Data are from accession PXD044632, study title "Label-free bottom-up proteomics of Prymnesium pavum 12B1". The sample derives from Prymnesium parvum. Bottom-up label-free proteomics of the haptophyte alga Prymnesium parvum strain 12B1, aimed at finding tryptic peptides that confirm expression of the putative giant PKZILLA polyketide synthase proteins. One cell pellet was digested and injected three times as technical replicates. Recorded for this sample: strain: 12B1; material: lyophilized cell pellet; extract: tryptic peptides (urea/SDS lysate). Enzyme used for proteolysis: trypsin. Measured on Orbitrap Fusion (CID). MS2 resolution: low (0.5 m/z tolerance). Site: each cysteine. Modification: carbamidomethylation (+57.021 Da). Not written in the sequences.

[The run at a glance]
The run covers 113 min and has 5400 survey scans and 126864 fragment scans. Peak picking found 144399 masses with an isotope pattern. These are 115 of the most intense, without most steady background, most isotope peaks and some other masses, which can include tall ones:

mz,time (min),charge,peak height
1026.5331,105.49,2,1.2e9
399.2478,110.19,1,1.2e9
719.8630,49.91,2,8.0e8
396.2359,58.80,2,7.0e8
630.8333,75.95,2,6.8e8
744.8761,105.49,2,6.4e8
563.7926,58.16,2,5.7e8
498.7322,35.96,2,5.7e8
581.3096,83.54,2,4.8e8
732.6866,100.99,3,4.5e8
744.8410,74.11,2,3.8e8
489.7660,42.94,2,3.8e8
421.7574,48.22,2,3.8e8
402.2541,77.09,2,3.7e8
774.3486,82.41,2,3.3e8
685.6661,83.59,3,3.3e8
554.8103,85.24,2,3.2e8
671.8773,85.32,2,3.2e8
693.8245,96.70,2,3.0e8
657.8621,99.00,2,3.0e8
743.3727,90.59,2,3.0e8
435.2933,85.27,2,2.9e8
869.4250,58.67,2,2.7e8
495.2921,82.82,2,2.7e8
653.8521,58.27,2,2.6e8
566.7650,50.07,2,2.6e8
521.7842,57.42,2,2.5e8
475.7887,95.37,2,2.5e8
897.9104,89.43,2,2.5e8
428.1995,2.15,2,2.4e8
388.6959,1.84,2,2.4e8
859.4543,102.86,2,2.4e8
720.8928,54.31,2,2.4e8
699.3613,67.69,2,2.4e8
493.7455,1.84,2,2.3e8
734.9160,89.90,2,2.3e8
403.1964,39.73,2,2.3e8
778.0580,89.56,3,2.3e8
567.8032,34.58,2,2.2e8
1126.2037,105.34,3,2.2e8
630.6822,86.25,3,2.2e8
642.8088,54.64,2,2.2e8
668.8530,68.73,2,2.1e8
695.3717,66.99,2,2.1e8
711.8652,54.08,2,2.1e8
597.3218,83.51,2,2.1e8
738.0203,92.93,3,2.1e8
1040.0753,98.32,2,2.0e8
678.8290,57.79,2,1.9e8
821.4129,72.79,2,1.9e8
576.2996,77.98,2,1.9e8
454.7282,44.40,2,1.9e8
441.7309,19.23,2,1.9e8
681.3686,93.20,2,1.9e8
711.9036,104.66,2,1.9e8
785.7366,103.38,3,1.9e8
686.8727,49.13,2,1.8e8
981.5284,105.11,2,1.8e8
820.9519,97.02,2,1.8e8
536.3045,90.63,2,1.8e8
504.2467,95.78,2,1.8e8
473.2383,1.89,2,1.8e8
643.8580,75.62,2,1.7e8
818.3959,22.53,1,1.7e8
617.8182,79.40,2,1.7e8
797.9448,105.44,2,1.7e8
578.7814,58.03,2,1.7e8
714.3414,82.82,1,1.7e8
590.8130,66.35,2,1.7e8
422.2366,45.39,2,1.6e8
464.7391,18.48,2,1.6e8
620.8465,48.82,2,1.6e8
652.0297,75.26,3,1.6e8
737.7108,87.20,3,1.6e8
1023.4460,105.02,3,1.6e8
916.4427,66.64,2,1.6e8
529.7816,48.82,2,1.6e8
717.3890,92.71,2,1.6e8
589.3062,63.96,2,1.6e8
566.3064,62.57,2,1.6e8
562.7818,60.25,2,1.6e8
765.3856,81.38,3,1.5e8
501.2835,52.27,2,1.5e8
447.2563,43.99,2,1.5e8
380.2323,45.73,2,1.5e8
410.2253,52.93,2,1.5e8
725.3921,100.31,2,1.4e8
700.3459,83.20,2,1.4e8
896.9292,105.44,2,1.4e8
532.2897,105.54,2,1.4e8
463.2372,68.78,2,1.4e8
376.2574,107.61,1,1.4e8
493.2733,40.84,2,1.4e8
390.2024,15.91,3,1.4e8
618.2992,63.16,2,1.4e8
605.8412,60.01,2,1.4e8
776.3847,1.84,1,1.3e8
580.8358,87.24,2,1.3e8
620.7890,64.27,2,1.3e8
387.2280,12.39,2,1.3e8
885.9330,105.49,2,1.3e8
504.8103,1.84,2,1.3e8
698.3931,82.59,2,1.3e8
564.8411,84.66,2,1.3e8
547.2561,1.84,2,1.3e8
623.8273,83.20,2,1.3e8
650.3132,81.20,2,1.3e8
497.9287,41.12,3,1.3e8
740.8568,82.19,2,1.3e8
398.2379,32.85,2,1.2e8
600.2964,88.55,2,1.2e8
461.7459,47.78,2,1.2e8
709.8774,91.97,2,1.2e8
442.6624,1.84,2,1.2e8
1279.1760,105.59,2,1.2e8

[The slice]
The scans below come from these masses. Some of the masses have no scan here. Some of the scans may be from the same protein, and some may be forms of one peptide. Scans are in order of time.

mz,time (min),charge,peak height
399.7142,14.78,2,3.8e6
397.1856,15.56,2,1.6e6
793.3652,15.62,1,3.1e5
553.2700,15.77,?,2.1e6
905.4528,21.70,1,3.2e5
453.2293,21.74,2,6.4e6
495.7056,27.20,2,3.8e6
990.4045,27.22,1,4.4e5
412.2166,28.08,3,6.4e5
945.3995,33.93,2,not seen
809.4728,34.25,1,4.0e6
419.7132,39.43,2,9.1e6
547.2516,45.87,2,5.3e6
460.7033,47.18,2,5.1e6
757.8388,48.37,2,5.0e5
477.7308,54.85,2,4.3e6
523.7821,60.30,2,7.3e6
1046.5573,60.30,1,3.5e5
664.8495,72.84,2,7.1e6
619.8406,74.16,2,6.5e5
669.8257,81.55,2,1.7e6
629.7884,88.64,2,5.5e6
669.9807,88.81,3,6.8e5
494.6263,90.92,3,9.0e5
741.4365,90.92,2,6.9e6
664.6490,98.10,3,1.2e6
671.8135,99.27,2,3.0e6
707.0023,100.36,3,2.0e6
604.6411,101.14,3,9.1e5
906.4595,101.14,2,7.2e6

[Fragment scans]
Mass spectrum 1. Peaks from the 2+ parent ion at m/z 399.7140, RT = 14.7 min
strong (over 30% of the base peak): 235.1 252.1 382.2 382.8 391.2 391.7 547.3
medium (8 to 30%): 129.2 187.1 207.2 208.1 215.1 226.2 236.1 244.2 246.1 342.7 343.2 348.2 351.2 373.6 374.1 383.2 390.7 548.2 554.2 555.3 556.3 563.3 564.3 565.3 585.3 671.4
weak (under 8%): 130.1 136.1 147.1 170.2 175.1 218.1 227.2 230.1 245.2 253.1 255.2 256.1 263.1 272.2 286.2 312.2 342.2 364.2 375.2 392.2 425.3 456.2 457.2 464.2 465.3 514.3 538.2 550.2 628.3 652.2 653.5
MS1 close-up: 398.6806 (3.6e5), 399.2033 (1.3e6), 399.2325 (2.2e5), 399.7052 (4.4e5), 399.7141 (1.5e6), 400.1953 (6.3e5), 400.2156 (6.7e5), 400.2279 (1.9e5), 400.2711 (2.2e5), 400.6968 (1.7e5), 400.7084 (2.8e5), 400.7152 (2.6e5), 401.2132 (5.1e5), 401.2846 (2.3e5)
Candidate: NHGFVPK
Reliability: 99%
Lower-ranked matches: nothing close
Protein: Nitrate reductase (AB1Y20_022761, A0AB34JHZ0)
Fragment assignments: 129.2: y1-H2O, 147.1: y1, 226.2: y2-H2O, 235.1: b2-NH3, 244.2: y2, 252.1: b2, 342.7: y6^2, 343.2: y3, 390.7: parent-H2O^2, 456.2: b4, 538.2: b5-NH3, 547.3: y5, 555.3: b5, 556.3: b5 isotope, 652.2: b6

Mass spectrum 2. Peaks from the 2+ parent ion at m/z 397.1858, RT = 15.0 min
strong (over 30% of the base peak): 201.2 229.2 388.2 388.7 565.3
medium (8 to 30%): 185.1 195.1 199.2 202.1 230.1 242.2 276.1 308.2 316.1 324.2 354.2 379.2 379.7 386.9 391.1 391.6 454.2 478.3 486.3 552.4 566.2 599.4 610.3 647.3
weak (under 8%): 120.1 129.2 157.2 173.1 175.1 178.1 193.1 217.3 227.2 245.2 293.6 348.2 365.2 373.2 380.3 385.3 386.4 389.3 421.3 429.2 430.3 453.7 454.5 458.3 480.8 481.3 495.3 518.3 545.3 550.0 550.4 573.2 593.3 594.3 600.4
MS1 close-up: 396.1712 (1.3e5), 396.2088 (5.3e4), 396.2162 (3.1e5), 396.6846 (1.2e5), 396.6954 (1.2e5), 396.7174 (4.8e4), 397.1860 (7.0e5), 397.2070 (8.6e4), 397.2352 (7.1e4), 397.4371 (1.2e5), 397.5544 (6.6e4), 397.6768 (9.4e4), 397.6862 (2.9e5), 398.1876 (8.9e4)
Candidate: DLSSDTR
Reliability: 98%
Lower-ranked matches: nothing close
Protein: Nitrate reductase (AB1Y20_022761, A0AB34JHZ0)
Fragment assignments: 157.2: y1-H2O, 175.1: y1, 201.2: a2, 229.2: b2, 276.1: y2, 316.1: b3, 373.2: y3-H2O, 388.2: parent-H2O^2, 391.1: y3, 478.3: y4, 518.3: b5, 565.3: y5, 566.2: y5 isotope

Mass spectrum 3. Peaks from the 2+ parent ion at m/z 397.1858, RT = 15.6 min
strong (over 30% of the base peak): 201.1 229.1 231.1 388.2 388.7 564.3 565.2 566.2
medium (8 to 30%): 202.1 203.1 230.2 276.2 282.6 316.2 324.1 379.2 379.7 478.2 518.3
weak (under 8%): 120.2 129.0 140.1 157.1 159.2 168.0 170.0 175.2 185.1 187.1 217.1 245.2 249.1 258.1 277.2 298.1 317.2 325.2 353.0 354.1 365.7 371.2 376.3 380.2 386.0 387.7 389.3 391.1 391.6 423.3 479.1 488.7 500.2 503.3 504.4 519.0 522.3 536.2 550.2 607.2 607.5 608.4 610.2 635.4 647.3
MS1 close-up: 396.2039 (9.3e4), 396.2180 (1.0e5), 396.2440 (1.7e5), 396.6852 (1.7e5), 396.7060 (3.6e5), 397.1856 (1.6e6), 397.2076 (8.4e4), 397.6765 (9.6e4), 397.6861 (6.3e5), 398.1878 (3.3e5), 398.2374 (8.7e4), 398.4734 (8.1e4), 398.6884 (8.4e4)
The same precursor as scan 2. The peaks in common include that scan's b2, b3, b5, y1, y2, y3, y4 and y5.
Candidate: DLSSDTR
Reliability: 99%
Lower-ranked matches: nothing close
Protein: Nitrate reductase (AB1Y20_022761, A0AB34JHZ0)
Fragment assignments: 157.1: y1-H2O, 175.2: y1, 201.1: a2, 229.1: b2, 276.2: y2, 298.1: b3-H2O, 316.2: b3, 388.2: parent-H2O^2, 391.1: y3, 478.2: y4, 479.1: y4 isotope, 500.2: b5-H2O, 518.3: b5, 565.2: y5, 566.2: y5 isotope

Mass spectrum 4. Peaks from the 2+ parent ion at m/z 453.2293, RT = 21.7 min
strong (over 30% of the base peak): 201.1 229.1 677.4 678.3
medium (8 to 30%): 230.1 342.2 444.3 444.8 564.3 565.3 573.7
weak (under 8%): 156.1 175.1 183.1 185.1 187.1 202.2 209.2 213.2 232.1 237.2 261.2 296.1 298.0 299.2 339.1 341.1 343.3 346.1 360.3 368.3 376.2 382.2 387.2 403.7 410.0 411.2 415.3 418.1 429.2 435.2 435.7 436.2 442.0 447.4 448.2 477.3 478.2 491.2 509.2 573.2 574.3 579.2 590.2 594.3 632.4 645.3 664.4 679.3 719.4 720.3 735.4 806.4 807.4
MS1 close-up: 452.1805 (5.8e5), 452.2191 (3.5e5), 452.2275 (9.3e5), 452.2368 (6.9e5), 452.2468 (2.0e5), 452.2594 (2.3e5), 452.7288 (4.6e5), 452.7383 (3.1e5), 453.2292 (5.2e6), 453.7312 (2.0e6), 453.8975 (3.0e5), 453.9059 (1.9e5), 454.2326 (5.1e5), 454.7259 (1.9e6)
Candidate: VELSTDGGK
Reliability: 99%
Lower-ranked matches: nothing close
Protein: Nitrate reductase (AB1Y20_022761, A0AB34JHZ0)
Fragment assignments: 201.1: a2, 229.1: b2, 261.2: y3, 342.2: b3, 376.2: y4, 429.2: b4, 444.3: parent-H2O^2, 477.3: y5, 478.2: y5 isotope, 564.3: y6, 565.3: y6 isotope, 677.4: y7, 678.3: y7 isotope, 806.4: y8

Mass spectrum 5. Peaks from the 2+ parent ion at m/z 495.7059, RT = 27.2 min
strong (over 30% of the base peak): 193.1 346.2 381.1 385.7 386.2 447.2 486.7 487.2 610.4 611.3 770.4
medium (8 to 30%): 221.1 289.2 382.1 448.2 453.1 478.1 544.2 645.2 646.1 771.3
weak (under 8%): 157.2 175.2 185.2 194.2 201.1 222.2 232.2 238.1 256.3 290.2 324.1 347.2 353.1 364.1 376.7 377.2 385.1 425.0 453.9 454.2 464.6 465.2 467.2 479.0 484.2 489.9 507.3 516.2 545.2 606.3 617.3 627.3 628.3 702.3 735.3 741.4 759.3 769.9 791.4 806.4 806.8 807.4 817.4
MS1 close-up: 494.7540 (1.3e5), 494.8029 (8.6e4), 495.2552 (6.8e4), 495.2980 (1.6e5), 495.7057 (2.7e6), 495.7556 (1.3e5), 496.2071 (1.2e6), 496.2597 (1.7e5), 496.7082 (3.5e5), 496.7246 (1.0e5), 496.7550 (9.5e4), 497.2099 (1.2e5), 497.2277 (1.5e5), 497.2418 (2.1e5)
Candidate: GYCYTGGGR
Reliability: 99%
Lower-ranked matches: nothing close
Protein: Nitrate reductase (AB1Y20_022761, A0AB34JHZ0)
Fragment assignments: 157.2: y1-H2O, 175.2: y1, 193.1: a2, 221.1: b2, 232.2: y2, 289.2: y3, 346.2: y4, 353.1: a3, 381.1: b3, 382.1: b3 isotope, 385.7: y7^2, 447.2: y5, 448.2: y5 isotope, 467.2: y8^2, 486.7: parent-H2O^2, 516.2: a4, 544.2: b4, 545.2: b4 isotope, 610.4: y6, 611.3: y6 isotope, 617.3: a5, 627.3: b5-H2O, 645.2: b5, 646.1: b5 isotope, 702.3: b6, 759.3: b7, 770.4: y7, 771.3: y7 isotope

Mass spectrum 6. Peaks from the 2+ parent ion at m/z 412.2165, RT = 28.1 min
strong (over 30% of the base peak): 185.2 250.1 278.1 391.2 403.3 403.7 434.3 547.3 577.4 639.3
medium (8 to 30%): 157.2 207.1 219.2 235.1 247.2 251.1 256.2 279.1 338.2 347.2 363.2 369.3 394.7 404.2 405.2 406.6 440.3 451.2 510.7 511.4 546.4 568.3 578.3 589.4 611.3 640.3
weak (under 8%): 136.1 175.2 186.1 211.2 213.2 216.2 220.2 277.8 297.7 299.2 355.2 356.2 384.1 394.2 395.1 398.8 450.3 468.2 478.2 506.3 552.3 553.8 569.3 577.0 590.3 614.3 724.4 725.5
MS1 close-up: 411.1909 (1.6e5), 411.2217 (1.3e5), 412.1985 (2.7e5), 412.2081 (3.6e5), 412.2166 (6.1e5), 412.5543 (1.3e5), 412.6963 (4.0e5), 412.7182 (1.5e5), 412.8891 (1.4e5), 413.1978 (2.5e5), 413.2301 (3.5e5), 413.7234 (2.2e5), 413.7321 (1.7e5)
Candidate: ALAYTER
Reliability: 35%
Lower-ranked matches: anything else, probability 65%
Protein: non-specific serine/threonine protein kinase (AB1Y20_005654, A0AB34J4S6), if the peptide is right
Fragment assignments: 136.1: imm. Y, 157.2: a2 or y1-H2O, 175.2: y1, 185.2: b2, 256.2: b3, 403.3: parent-H2O^2, 568.3: y4, 569.3: y4 isotope, 639.3: y5, 640.3: y5 isotope

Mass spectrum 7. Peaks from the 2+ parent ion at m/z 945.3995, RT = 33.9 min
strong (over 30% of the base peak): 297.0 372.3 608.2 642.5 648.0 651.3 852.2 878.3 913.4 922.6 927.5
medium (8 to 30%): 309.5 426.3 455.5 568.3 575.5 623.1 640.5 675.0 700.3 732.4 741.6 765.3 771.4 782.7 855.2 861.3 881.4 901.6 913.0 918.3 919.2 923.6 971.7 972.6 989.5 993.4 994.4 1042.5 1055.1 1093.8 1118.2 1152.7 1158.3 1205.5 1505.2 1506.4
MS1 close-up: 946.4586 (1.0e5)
Candidate: EAGEAGEAGEAGEAGEAGEAK
Reliability: 70%
Lower-ranked matches: anything else, probability 30%
Protein: Uncharacterized protein (AB1Y20_019586, A0AB34JVB9), if the peptide is right
Fragment assignments: 732.4: y8, 861.3: y9, 918.3: y10, 989.5: y11, 1118.2: y12, 1158.3: b13

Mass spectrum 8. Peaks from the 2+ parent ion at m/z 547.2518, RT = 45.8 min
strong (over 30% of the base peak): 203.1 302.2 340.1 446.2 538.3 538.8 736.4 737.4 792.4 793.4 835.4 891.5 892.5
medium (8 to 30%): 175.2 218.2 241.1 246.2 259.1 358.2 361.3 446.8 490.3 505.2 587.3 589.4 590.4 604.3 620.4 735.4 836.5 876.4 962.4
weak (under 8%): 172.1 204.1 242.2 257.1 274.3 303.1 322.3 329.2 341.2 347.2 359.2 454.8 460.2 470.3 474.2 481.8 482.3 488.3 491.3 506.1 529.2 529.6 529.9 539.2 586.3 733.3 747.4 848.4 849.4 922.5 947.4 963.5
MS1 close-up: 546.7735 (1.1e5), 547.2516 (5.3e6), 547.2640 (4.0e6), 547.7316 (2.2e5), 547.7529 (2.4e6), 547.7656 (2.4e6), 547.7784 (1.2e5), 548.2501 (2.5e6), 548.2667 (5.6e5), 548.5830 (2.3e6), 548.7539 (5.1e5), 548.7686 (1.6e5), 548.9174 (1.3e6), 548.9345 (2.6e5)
Candidate: MAVGDCIEAK
Reliability: 99%
Lower-ranked matches: nothing close
Protein: Nitrate reductase (AB1Y20_022761, A0AB34JHZ0)
Fragment assignments: 175.2: a2, 203.1: b2, 218.2: y2, 274.3: a3, 302.2: b3, 329.2: y3-H2O, 347.2: y3, 446.2: y8^2, 460.2: y4, 474.2: b5, 481.8: y9^2, 538.3: parent-H2O^2, 620.4: y5, 735.4: y6, 747.4: b7, 792.4: y7, 793.4: y7 isotope, 848.4: a8, 876.4: b8, 891.5: y8, 892.5: y8 isotope, 947.4: b9, 962.4: y9, 963.5: y9 isotope

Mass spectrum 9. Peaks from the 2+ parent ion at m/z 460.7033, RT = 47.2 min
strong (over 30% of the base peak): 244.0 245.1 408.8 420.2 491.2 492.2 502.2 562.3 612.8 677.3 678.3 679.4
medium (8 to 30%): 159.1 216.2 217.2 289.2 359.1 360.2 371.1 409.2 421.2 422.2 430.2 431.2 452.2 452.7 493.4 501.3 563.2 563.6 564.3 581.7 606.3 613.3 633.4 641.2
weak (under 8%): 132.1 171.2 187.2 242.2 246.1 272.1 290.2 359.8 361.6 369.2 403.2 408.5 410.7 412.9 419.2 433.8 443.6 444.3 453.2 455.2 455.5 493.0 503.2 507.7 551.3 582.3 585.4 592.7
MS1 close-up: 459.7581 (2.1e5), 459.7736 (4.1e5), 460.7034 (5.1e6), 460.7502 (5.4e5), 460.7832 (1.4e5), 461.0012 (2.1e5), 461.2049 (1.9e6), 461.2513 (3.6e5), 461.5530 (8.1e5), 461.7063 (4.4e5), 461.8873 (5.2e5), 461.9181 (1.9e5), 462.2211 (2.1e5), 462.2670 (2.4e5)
Candidate: GWDAAMNR
Reliability: 99%
Lower-ranked matches: nothing close
Protein: Nitrate reductase (AB1Y20_022761, A0AB34JHZ0)
Fragment assignments: 159.1: imm. W, 216.2: a2, 244.0: b2, 272.1: y2-NH3, 289.2: y2, 359.1: b3, 403.2: y3-NH3, 420.2: y3, 430.2: b4, 491.2: y4, 501.3: b5, 562.3: y5, 677.3: y6

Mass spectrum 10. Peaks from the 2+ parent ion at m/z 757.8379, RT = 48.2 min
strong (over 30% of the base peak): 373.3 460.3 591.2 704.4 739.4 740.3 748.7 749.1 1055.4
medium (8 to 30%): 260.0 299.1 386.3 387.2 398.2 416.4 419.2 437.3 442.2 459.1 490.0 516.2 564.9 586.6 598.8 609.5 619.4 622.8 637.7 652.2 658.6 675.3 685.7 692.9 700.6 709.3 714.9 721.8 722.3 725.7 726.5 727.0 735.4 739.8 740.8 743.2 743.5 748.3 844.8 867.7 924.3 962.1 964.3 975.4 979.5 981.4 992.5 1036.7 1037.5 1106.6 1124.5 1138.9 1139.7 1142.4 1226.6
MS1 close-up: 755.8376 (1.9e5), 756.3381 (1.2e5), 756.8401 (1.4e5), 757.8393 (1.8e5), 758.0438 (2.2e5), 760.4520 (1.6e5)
Candidate: SGGSSGTNLYMSPEK
Reliability: 99%
Lower-ranked matches: nothing close
Protein: non-specific serine/threonine protein kinase (AB1Y20_005654, A0AB34J4S6)
Fragment assignments: 373.3: y3, 442.2: y4-H2O, 460.3: y4, 516.2: b7-H2O, 591.2: y5, 748.7: parent-H2O^2, 924.3: b10, 981.4: y8, 1037.5: b11-H2O, 1055.4: b11, 1124.5: b12-H2O, 1139.7: y10, 1142.4: b12, 1226.6: y11

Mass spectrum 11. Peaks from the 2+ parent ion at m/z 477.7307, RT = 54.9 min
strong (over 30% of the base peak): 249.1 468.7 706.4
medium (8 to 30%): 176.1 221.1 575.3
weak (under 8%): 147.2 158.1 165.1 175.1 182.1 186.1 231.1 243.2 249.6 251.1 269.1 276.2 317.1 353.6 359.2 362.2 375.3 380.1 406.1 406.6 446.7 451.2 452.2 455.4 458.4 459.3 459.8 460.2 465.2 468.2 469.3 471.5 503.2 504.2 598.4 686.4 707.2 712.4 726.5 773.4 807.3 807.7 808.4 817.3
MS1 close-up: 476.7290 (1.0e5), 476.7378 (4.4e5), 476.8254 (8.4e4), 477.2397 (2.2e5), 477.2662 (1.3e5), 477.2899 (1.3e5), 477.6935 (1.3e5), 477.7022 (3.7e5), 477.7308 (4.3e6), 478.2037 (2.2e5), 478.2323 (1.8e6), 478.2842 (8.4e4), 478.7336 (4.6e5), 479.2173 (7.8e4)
Candidate: FTMAEVEK
Reliability: 99%
Lower-ranked matches: nothing close
Protein: Nitrate reductase (AB1Y20_022761, A0AB34JHZ0)
Fragment assignments: 147.2: y1, 221.1: a2, 231.1: b2-H2O, 249.1: b2, 276.2: y2, 362.2: b3-H2O, 375.3: y3, 451.2: b4, 468.7: parent-H2O^2, 504.2: y4, 575.3: y5, 706.4: y6, 707.2: y6 isotope, 808.4: b7

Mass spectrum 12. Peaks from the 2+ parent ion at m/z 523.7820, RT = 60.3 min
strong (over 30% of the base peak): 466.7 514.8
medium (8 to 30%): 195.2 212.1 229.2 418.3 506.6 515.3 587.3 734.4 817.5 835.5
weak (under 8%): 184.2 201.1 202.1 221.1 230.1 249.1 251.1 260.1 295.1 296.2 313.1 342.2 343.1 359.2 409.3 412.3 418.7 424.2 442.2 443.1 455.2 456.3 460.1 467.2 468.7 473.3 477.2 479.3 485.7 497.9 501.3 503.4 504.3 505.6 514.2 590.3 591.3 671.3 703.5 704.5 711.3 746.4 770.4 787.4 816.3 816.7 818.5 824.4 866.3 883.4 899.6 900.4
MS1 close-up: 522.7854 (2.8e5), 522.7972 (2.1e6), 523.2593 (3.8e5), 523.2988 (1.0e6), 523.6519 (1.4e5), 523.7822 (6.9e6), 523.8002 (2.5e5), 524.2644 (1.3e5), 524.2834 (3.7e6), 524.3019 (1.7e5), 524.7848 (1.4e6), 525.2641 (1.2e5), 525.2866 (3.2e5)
Candidate: NPTFNNVLK
Reliability: 99%
Lower-ranked matches: nothing close
Protein: Nitrate reductase (AB1Y20_022761, A0AB34JHZ0)
Fragment assignments: 195.2: b2-NH3, 212.1: b2, 260.1: y2, 295.1: b3-H2O, 313.1: b3, 342.2: y3-NH3, 359.2: y3, 418.3: y7^2, 442.2: b4-H2O, 456.3: y4-NH3, 466.7: y8^2, 473.3: y4, 514.8: parent-H2O^2, 587.3: y5, 734.4: y6, 770.4: b7-NH3, 787.4: b7, 817.5: y7-H2O, 835.5: y7, 883.4: b8-NH3, 900.4: b8

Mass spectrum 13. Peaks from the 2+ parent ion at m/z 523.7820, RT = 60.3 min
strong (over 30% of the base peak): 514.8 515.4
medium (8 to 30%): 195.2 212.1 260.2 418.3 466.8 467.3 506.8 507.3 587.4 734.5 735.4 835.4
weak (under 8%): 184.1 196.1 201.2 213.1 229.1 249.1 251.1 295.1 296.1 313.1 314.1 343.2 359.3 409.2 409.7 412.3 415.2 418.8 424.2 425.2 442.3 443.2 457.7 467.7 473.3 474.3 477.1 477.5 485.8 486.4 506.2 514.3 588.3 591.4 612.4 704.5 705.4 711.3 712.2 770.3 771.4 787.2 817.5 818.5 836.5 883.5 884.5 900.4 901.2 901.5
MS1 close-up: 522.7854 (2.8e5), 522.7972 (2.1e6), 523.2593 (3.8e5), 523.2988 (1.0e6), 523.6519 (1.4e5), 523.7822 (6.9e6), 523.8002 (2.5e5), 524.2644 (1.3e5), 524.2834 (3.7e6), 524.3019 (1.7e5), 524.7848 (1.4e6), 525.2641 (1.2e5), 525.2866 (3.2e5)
Same precursor as scan 12 and at about the same time. The peaks in common include scan 12's y2, y3, y4, y5, y6, y7, y7^2 and y8^2.
Candidate: NPTFNNVLK
Reliability: 99%
Lower-ranked matches: nothing close
Protein: Nitrate reductase (AB1Y20_022761, A0AB34JHZ0)
Fragment assignments: 184.1: a2, 195.2: b2-NH3, 212.1: b2, 260.2: y2, 295.1: b3-H2O, 313.1: b3, 359.3: y3, 418.3: y7^2, 442.3: b4-H2O, 466.8: y8^2, 473.3: y4, 514.8: parent-H2O^2, 587.4: y5, 588.3: y5 isotope, 734.5: y6, 735.4: y6 isotope, 770.3: b7-NH3, 817.5: y7-H2O, 835.4: y7, 836.5: y7 isotope, 883.5: b8-NH3, 900.4: b8

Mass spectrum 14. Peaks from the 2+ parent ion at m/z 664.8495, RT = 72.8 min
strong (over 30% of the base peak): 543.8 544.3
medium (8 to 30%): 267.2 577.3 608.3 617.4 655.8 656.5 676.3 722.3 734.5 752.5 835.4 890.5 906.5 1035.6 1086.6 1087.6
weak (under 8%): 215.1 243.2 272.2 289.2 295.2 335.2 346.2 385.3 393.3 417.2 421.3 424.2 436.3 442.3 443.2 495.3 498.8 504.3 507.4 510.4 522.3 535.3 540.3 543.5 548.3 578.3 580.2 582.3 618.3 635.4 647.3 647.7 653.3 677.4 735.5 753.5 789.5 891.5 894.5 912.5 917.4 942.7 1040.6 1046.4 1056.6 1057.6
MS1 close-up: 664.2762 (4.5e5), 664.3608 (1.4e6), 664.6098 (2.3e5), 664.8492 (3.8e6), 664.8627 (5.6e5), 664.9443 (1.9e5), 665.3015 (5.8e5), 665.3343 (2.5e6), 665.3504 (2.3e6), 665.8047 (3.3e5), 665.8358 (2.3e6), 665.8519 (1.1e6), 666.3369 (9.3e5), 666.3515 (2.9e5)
Candidate: EIPVTLVCAGNR
Reliability: 99%
Lower-ranked matches: nothing close
Protein: Nitrate reductase (AB1Y20_022761, A0AB34JHZ0)
Fragment assignments: 215.1: a2, 243.2: b2, 289.2: y2, 346.2: y3, 417.2: y4, 421.3: b4-H2O, 495.3: y9^2, 522.3: b5-H2O, 540.3: b5, 543.8: y10^2, 577.3: y5, 578.3: y5 isotope, 635.4: b6-H2O, 653.3: b6, 655.8: parent-H2O^2, 676.3: y6, 677.4: y6 isotope, 734.5: b7-H2O, 735.5: b7-H2O isotope, 752.5: b7, 753.5: b7 isotope, 789.5: y7, 890.5: y8, 891.5: y8 isotope, 894.5: b8-H2O, 912.5: b8, 1040.6: b10, 1086.6: y10, 1087.6: y10 isotope

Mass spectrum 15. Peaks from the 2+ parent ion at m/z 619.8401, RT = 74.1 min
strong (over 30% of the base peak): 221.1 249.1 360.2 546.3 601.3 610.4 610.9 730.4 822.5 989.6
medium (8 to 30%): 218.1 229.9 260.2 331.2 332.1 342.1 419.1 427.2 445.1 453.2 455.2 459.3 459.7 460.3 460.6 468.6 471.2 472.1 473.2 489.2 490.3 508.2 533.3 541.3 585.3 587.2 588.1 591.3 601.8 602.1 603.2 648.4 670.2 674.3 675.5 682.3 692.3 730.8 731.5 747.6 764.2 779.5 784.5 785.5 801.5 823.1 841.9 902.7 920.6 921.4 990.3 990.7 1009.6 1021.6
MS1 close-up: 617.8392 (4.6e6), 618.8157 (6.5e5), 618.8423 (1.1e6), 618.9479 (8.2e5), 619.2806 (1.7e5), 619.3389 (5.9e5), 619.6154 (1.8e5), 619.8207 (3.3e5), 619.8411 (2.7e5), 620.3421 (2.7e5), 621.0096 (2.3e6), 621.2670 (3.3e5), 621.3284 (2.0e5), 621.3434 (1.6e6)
Candidate: TFSTALASGALAK via the M+1 peak
Reliability: 99%
Lower-ranked matches: nothing close
Protein: non-specific serine/threonine protein kinase (AB1Y20_005654, A0AB34J4S6)
Fragment assignments: 218.1: y2, 221.1: a2, 249.1: b2, 331.2: y3, 419.1: b4-H2O, 459.3: y5, 490.3: b5-H2O, 508.2: b5, 546.3: y6, 603.2: b6-H2O, 610.4: parent-H2O^2, 674.3: b7-H2O, 692.3: b7, 730.4: y8, 779.5: b8, 784.5: y9-NH3, 801.5: y9, 989.6: y11

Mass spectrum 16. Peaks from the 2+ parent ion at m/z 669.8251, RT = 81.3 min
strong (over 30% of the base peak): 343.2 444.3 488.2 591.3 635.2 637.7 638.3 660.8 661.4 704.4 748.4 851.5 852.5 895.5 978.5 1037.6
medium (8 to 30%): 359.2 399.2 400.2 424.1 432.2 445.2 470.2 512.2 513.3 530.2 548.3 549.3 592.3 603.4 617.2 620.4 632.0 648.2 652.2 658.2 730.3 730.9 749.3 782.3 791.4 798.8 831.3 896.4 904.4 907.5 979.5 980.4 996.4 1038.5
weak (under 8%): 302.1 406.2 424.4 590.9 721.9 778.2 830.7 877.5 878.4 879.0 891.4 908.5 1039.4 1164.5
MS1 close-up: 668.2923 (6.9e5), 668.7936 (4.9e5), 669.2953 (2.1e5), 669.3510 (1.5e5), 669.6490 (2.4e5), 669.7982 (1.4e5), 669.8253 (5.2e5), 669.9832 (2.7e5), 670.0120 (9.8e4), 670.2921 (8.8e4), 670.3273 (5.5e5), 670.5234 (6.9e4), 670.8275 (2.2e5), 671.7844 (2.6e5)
Candidate: GPM(+15.99)GEFIFTPAR
Reliability: 99%
Lower-ranked matches: nothing close
Protein: Nitrate reductase (AB1Y20_022761, A0AB34JHZ0)
Fragment assignments: 302.1: b3, 343.2: y3, 359.2: b4, 444.3: y4, 445.2: y4 isotope, 470.2: b5-H2O, 488.2: b5, 591.3: y5, 592.3: y5 isotope, 617.2: b6-H2O, 635.2: b6, 660.8: parent-H2O^2, 704.4: y6, 730.3: b7-H2O, 748.4: b7, 749.3: b7 isotope, 851.5: y7, 852.5: y7 isotope, 877.5: b8-H2O, 878.4: b8-NH3, 895.5: b8, 896.4: b8 isotope, 996.4: b9, 1037.6: y9, 1038.5: y9 isotope, 1164.5: b11

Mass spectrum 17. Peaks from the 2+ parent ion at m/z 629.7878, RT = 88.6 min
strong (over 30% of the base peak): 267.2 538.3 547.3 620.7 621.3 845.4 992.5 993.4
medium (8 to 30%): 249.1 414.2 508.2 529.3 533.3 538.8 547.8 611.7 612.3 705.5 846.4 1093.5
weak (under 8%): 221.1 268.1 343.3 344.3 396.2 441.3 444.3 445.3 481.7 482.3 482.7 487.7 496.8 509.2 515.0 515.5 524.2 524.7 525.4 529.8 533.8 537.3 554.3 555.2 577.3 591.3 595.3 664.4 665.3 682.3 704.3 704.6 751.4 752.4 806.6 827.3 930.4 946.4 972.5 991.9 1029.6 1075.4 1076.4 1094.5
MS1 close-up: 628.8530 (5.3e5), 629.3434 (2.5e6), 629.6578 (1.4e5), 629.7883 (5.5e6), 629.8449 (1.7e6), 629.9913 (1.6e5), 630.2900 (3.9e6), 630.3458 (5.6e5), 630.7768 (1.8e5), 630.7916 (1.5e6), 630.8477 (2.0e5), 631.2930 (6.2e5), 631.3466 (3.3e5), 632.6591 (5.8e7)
Candidate: IGHAESSYFTF
Reliability: 99%
Lower-ranked matches: nothing close
Protein: Nitrate reductase (AB1Y20_022761, A0AB34JHZ0)
Fragment assignments: 249.1: y2-H2O, 267.2: y2, 396.2: y3-H2O, 414.2: y3, 508.2: b5, 509.2: b5 isotope, 547.3: b10^2, 595.3: b6, 620.7: parent-H2O^2, 682.3: b7, 751.4: y6, 752.4: y6 isotope, 827.3: b8-H2O, 845.4: b8, 846.4: b8 isotope, 992.5: b9, 993.4: b9 isotope, 1075.4: b10-H2O, 1076.4: b10-H2O isotope, 1093.5: b10, 1094.5: b10 isotope

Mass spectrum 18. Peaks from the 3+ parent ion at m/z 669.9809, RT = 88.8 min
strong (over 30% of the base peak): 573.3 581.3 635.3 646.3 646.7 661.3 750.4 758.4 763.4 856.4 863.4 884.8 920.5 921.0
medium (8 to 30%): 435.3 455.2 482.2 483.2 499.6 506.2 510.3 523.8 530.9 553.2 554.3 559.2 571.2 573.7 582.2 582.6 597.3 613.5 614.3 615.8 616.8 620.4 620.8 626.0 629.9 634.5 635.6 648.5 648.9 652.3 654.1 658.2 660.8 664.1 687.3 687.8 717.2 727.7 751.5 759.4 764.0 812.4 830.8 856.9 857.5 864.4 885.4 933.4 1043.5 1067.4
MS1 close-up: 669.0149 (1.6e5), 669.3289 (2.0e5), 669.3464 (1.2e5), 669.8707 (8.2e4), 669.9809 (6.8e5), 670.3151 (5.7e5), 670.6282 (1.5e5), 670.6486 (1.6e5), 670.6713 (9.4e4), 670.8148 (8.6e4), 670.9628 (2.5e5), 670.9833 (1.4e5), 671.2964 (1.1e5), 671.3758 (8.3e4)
Candidate: APAGWAYSHGFIDEAM(+15.99)LR
Reliability: 99%
Lower-ranked matches: nothing close
Protein: Nitrate reductase (AB1Y20_022761, A0AB34JHZ0)
Fragment assignments: 435.3: y3, 483.2: b5, 499.6: b10^2, 506.2: y4, 554.3: b6, 573.3: b11^2, 629.9: b12^2, 635.3: y5, 646.3: y11^2, 664.1: parent-H2O^3, 687.3: b13^2, 717.2: b7, 750.4: y6, 751.5: y6 isotope, 763.4: y13^2, 856.4: y14^2, 863.4: y7, 864.4: y7 isotope, 884.8: y15^2, 920.5: y16^2, 1067.4: y9

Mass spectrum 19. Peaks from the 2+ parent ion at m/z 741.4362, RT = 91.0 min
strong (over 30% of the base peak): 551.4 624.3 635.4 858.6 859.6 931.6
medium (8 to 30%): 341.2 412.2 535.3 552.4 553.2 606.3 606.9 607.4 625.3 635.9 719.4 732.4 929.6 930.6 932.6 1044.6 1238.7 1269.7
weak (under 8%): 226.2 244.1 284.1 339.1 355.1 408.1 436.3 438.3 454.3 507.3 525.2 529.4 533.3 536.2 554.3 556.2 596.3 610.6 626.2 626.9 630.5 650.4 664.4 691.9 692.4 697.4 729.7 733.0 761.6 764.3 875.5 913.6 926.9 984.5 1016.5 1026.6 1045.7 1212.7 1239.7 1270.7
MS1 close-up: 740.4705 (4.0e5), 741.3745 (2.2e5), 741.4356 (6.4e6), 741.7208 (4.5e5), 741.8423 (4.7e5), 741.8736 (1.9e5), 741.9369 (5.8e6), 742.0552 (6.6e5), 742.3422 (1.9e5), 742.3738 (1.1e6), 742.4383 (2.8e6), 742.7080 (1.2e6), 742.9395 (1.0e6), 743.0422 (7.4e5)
Candidate: VLGPADAPPLPPLPK
Reliability: 99%
Lower-ranked matches: nothing close
Protein: Nitrate reductase (AB1Y20_022761, A0AB34JHZ0)
Fragment assignments: 226.2: y2-H2O, 244.1: y2, 436.3: y4-H2O, 438.3: b5, 454.3: y4, 525.2: a6, 533.3: y5-H2O, 535.3: b6-H2O, 551.4: y5, 552.4: y5 isotope, 596.3: a7, 606.3: b7-H2O, 606.9: y12^2, 624.3: b7, 625.3: b7 isotope, 635.4: y13^2, 664.4: y6, 691.9: y14^2, 732.4: parent-H2O^2, 761.6: y7, 858.6: y8, 859.6: y8 isotope, 913.6: b10-H2O, 929.6: y9, 930.6: y9 isotope, 931.6: b10, 932.6: b10 isotope, 1026.6: y10-H2O, 1044.6: y10, 1045.7: y10 isotope, 1212.7: y12, 1238.7: b13, 1239.7: b13 isotope, 1269.7: y13, 1270.7: y13 isotope

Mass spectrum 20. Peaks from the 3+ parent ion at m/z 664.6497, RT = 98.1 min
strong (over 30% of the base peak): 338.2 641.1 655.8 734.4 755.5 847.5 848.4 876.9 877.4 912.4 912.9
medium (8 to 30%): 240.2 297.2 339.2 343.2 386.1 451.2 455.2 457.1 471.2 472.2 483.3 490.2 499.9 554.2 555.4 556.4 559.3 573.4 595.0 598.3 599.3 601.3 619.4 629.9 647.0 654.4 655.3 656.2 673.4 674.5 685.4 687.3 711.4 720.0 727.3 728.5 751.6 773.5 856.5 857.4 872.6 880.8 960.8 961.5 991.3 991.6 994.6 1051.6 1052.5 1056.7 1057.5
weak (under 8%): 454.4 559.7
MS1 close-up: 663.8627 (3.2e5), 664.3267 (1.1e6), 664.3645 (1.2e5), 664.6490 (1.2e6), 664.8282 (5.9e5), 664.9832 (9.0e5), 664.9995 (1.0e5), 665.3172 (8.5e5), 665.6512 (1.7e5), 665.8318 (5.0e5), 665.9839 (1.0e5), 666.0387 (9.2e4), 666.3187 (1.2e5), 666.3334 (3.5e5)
Relative to scan 18, this peptide measures about 15.99 Da lighter. Shared peaks include scan 18's b5, b6, b10^2, b11^2 and b13^2. Moved by the same mass: that scan's y4 to 490.2, y5 to 619.4, y6 to 734.4, y7 to 847.5, y9 to 1051.6.
Candidate: APAGWAYSHGFIDEAMLR
Reliability: 99%
Lower-ranked matches: nothing close
Protein: Nitrate reductase (AB1Y20_022761, A0AB34JHZ0)
Fragment assignments: 240.2: b3, 297.2: b4, 455.2: a5, 471.2: b9^2, 483.3: b5, 490.2: y4, 499.9: b10^2, 554.2: b6, 573.4: b11^2, 595.0: y10^2, 601.3: y5-H2O, 619.4: y5, 641.1: y17^3, 687.3: b13^2, 720.0: y12^2, 734.4: y6, 755.5: y13^2, 847.5: y7, 848.4: y14^2, 876.9: y15^2, 912.4: y16^2, 994.6: y8, 1051.6: y9, 1052.5: y9 isotope

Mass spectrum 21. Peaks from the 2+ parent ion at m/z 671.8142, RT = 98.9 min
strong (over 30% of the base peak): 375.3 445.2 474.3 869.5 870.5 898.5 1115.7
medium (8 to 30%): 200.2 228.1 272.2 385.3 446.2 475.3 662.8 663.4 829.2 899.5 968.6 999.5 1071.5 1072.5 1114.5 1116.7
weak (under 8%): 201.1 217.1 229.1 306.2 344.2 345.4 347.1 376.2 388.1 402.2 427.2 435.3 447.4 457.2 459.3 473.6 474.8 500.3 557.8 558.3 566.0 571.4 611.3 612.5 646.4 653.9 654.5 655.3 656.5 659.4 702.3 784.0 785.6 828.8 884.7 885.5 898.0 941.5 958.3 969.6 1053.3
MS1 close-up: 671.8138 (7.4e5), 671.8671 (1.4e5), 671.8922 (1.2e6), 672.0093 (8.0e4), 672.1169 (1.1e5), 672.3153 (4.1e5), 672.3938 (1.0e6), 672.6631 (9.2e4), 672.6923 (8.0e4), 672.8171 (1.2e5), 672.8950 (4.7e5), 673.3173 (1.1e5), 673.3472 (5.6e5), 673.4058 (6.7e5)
Candidate: DLDTPDDWIPR
Reliability: 99%
Lower-ranked matches: nothing close
Protein: Nitrate reductase (AB1Y20_022761, A0AB34JHZ0)
Fragment assignments: 229.1: b2, 272.2: y2, 344.2: b3, 385.3: y3, 427.2: b4-H2O, 445.2: b4, 446.2: b4 isotope, 500.3: y8^2, 557.8: y9^2, 571.4: y4, 662.8: parent-H2O^2, 898.5: y7, 899.5: y7 isotope, 958.3: b8, 999.5: y8, 1071.5: b9, 1072.5: b9 isotope, 1114.5: y9

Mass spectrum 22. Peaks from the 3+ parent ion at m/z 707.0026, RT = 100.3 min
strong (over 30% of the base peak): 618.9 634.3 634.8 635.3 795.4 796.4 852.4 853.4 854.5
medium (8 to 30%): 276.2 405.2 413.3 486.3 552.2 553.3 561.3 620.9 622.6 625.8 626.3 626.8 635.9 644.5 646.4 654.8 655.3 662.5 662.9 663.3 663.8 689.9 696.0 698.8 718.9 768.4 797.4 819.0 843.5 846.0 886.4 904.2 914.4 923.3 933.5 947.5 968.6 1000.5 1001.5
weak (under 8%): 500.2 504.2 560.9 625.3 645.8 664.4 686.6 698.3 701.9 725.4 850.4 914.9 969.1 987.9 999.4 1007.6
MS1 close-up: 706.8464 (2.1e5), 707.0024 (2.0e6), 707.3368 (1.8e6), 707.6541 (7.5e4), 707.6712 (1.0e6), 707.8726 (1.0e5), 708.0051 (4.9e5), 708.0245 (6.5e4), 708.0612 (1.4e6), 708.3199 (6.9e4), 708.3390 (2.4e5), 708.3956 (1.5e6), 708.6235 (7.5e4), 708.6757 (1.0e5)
Candidate: FQHPTLAGPGNFGGWFEEK
Reliability: 99%
Lower-ranked matches: nothing close
Protein: Nitrate reductase (AB1Y20_022761, A0AB34JHZ0)
Fragment assignments: 276.2: y2 or b2, 405.2: y3, 413.3: b3, 500.2: y8^2, 504.2: b10^2, 552.2: y4, 560.9: b11^2, 634.3: y11^2 or b12^2, 662.9: y12^2 or b13^2, 698.8: y13^2, 795.4: b7 or y6, 852.4: y7, 999.4: y8

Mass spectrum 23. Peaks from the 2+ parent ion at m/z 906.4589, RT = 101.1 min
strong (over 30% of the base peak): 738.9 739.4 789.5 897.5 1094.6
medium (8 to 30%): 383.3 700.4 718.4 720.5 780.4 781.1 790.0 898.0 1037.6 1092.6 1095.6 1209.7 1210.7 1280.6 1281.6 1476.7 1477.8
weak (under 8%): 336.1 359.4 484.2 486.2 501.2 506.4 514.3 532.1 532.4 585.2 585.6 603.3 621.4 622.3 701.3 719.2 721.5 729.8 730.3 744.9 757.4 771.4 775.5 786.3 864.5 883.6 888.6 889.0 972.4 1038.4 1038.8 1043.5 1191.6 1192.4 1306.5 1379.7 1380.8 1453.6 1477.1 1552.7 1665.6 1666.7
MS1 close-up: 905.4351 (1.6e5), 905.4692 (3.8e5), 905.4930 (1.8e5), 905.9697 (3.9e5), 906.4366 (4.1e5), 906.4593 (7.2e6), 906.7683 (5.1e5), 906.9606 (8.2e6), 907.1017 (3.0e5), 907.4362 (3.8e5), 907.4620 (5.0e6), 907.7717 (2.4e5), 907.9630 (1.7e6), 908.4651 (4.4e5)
Candidate: AYTPVADGPGYVDFVIK
Reliability: 99%
Lower-ranked matches: nothing close
Protein: Nitrate reductase (AB1Y20_022761, A0AB34JHZ0)
Fragment assignments: 336.1: b3, 359.4: y3, 506.4: y4, 514.3: b5-H2O, 532.4: b5, 585.2: b6-H2O, 621.4: y5, 622.3: y5 isotope, 700.4: b7-H2O, 718.4: b7, 719.2: b7 isotope, 720.5: y6, 721.5: y6 isotope, 738.9: y14^2, 757.4: b8-H2O, 775.5: b8, 780.4: y15-H2O^2, 789.5: y15^2, 883.6: y7, 897.5: parent-H2O^2, 1037.6: y9, 1092.6: b11, 1094.6: y10, 1095.6: y10 isotope, 1209.7: y11, 1210.7: y11 isotope, 1280.6: y12, 1281.6: y12 isotope, 1306.5: b13, 1379.7: y13, 1380.8: y13 isotope, 1453.6: b14, 1476.7: y14, 1552.7: b15

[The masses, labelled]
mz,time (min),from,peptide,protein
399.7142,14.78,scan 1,NHGFVPK,Nitrate reductase (A0AB34JHZ0)
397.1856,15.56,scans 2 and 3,DLSSDTR,Nitrate reductase (A0AB34JHZ0)
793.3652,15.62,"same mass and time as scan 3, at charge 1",DLSSDTR,Nitrate reductase (A0AB34JHZ0)
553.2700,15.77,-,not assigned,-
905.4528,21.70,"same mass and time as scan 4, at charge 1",VELSTDGGK,Nitrate reductase (A0AB34JHZ0)
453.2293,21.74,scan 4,VELSTDGGK,Nitrate reductase (A0AB34JHZ0)
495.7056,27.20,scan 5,GYCYTGGGR,Nitrate reductase (A0AB34JHZ0)
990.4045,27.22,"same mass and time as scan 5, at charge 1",GYCYTGGGR,Nitrate reductase (A0AB34JHZ0)
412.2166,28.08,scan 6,ALAYTER (only a guess),"non-specific serine/threonine protein kinase (A0AB34J4S6), if the peptide is right"
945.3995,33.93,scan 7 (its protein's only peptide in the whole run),EAGEAGEAGEAGEAGEAGEAK (uncertain),"Uncharacterized protein (A0AB34JVB9), if the peptide is right (rests on one peptide)"
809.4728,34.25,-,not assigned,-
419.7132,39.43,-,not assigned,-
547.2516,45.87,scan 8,MAVGDCIEAK,Nitrate reductase (A0AB34JHZ0)
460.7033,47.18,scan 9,GWDAAMNR,Nitrate reductase (A0AB34JHZ0)
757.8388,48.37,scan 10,SGGSSGTNLYMSPEK,non-specific serine/threonine protein kinase (A0AB34J4S6)
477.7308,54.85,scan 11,FTMAEVEK,Nitrate reductase (A0AB34JHZ0)
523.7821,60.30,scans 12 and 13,NPTFNNVLK,Nitrate reductase (A0AB34JHZ0)
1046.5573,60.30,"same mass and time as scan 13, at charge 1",NPTFNNVLK,Nitrate reductase (A0AB34JHZ0)
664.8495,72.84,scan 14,EIPVTLVCAGNR,Nitrate reductase (A0AB34JHZ0)
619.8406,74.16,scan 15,TFSTALASGALAK via the M+1 peak,non-specific serine/threonine protein kinase (A0AB34J4S6)
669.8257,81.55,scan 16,GPM(+15.99)GEFIFTPAR,Nitrate reductase (A0AB34JHZ0)
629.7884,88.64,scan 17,IGHAESSYFTF,Nitrate reductase (A0AB34JHZ0)
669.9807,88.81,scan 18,APAGWAYSHGFIDEAM(+15.99)LR,Nitrate reductase (A0AB34JHZ0)
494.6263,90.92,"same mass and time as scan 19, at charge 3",VLGPADAPPLPPLPK,Nitrate reductase (A0AB34JHZ0)
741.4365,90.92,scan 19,VLGPADAPPLPPLPK,Nitrate reductase (A0AB34JHZ0)
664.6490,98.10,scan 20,APAGWAYSHGFIDEAMLR,Nitrate reductase (A0AB34JHZ0)
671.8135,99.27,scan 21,DLDTPDDWIPR,Nitrate reductase (A0AB34JHZ0)
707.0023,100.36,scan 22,FQHPTLAGPGNFGGWFEEK,Nitrate reductase (A0AB34JHZ0)
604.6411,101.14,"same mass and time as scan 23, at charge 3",AYTPVADGPGYVDFVIK,Nitrate reductase (A0AB34JHZ0)
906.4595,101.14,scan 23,AYTPVADGPGYVDFVIK,Nitrate reductase (A0AB34JHZ0)

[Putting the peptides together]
- Scans 1, 2, 3, 4, 5, 8, 9, 11, 12, 13, 14, 16, 17, 18, 19, 20, 21, 22 and 23: 16 peptides of Nitrate reductase (AB1Y20_022761, A0AB34JHZ0). These scans cover residues 57-67, 105-111, 143-154, 342-350, 355-363, 409-416, 452-485, 498-505, 604-610, 646-662, 685-715, 789-806 and 838-848 of its 848 residues.
- Scans 10 and 15: 2 peptides of non-specific serine/threonine protein kinase (AB1Y20_005654, A0AB34J4S6). These scans cover residues 492-506 and 911-923 of its 951 residues. Scan 6 may belong here too.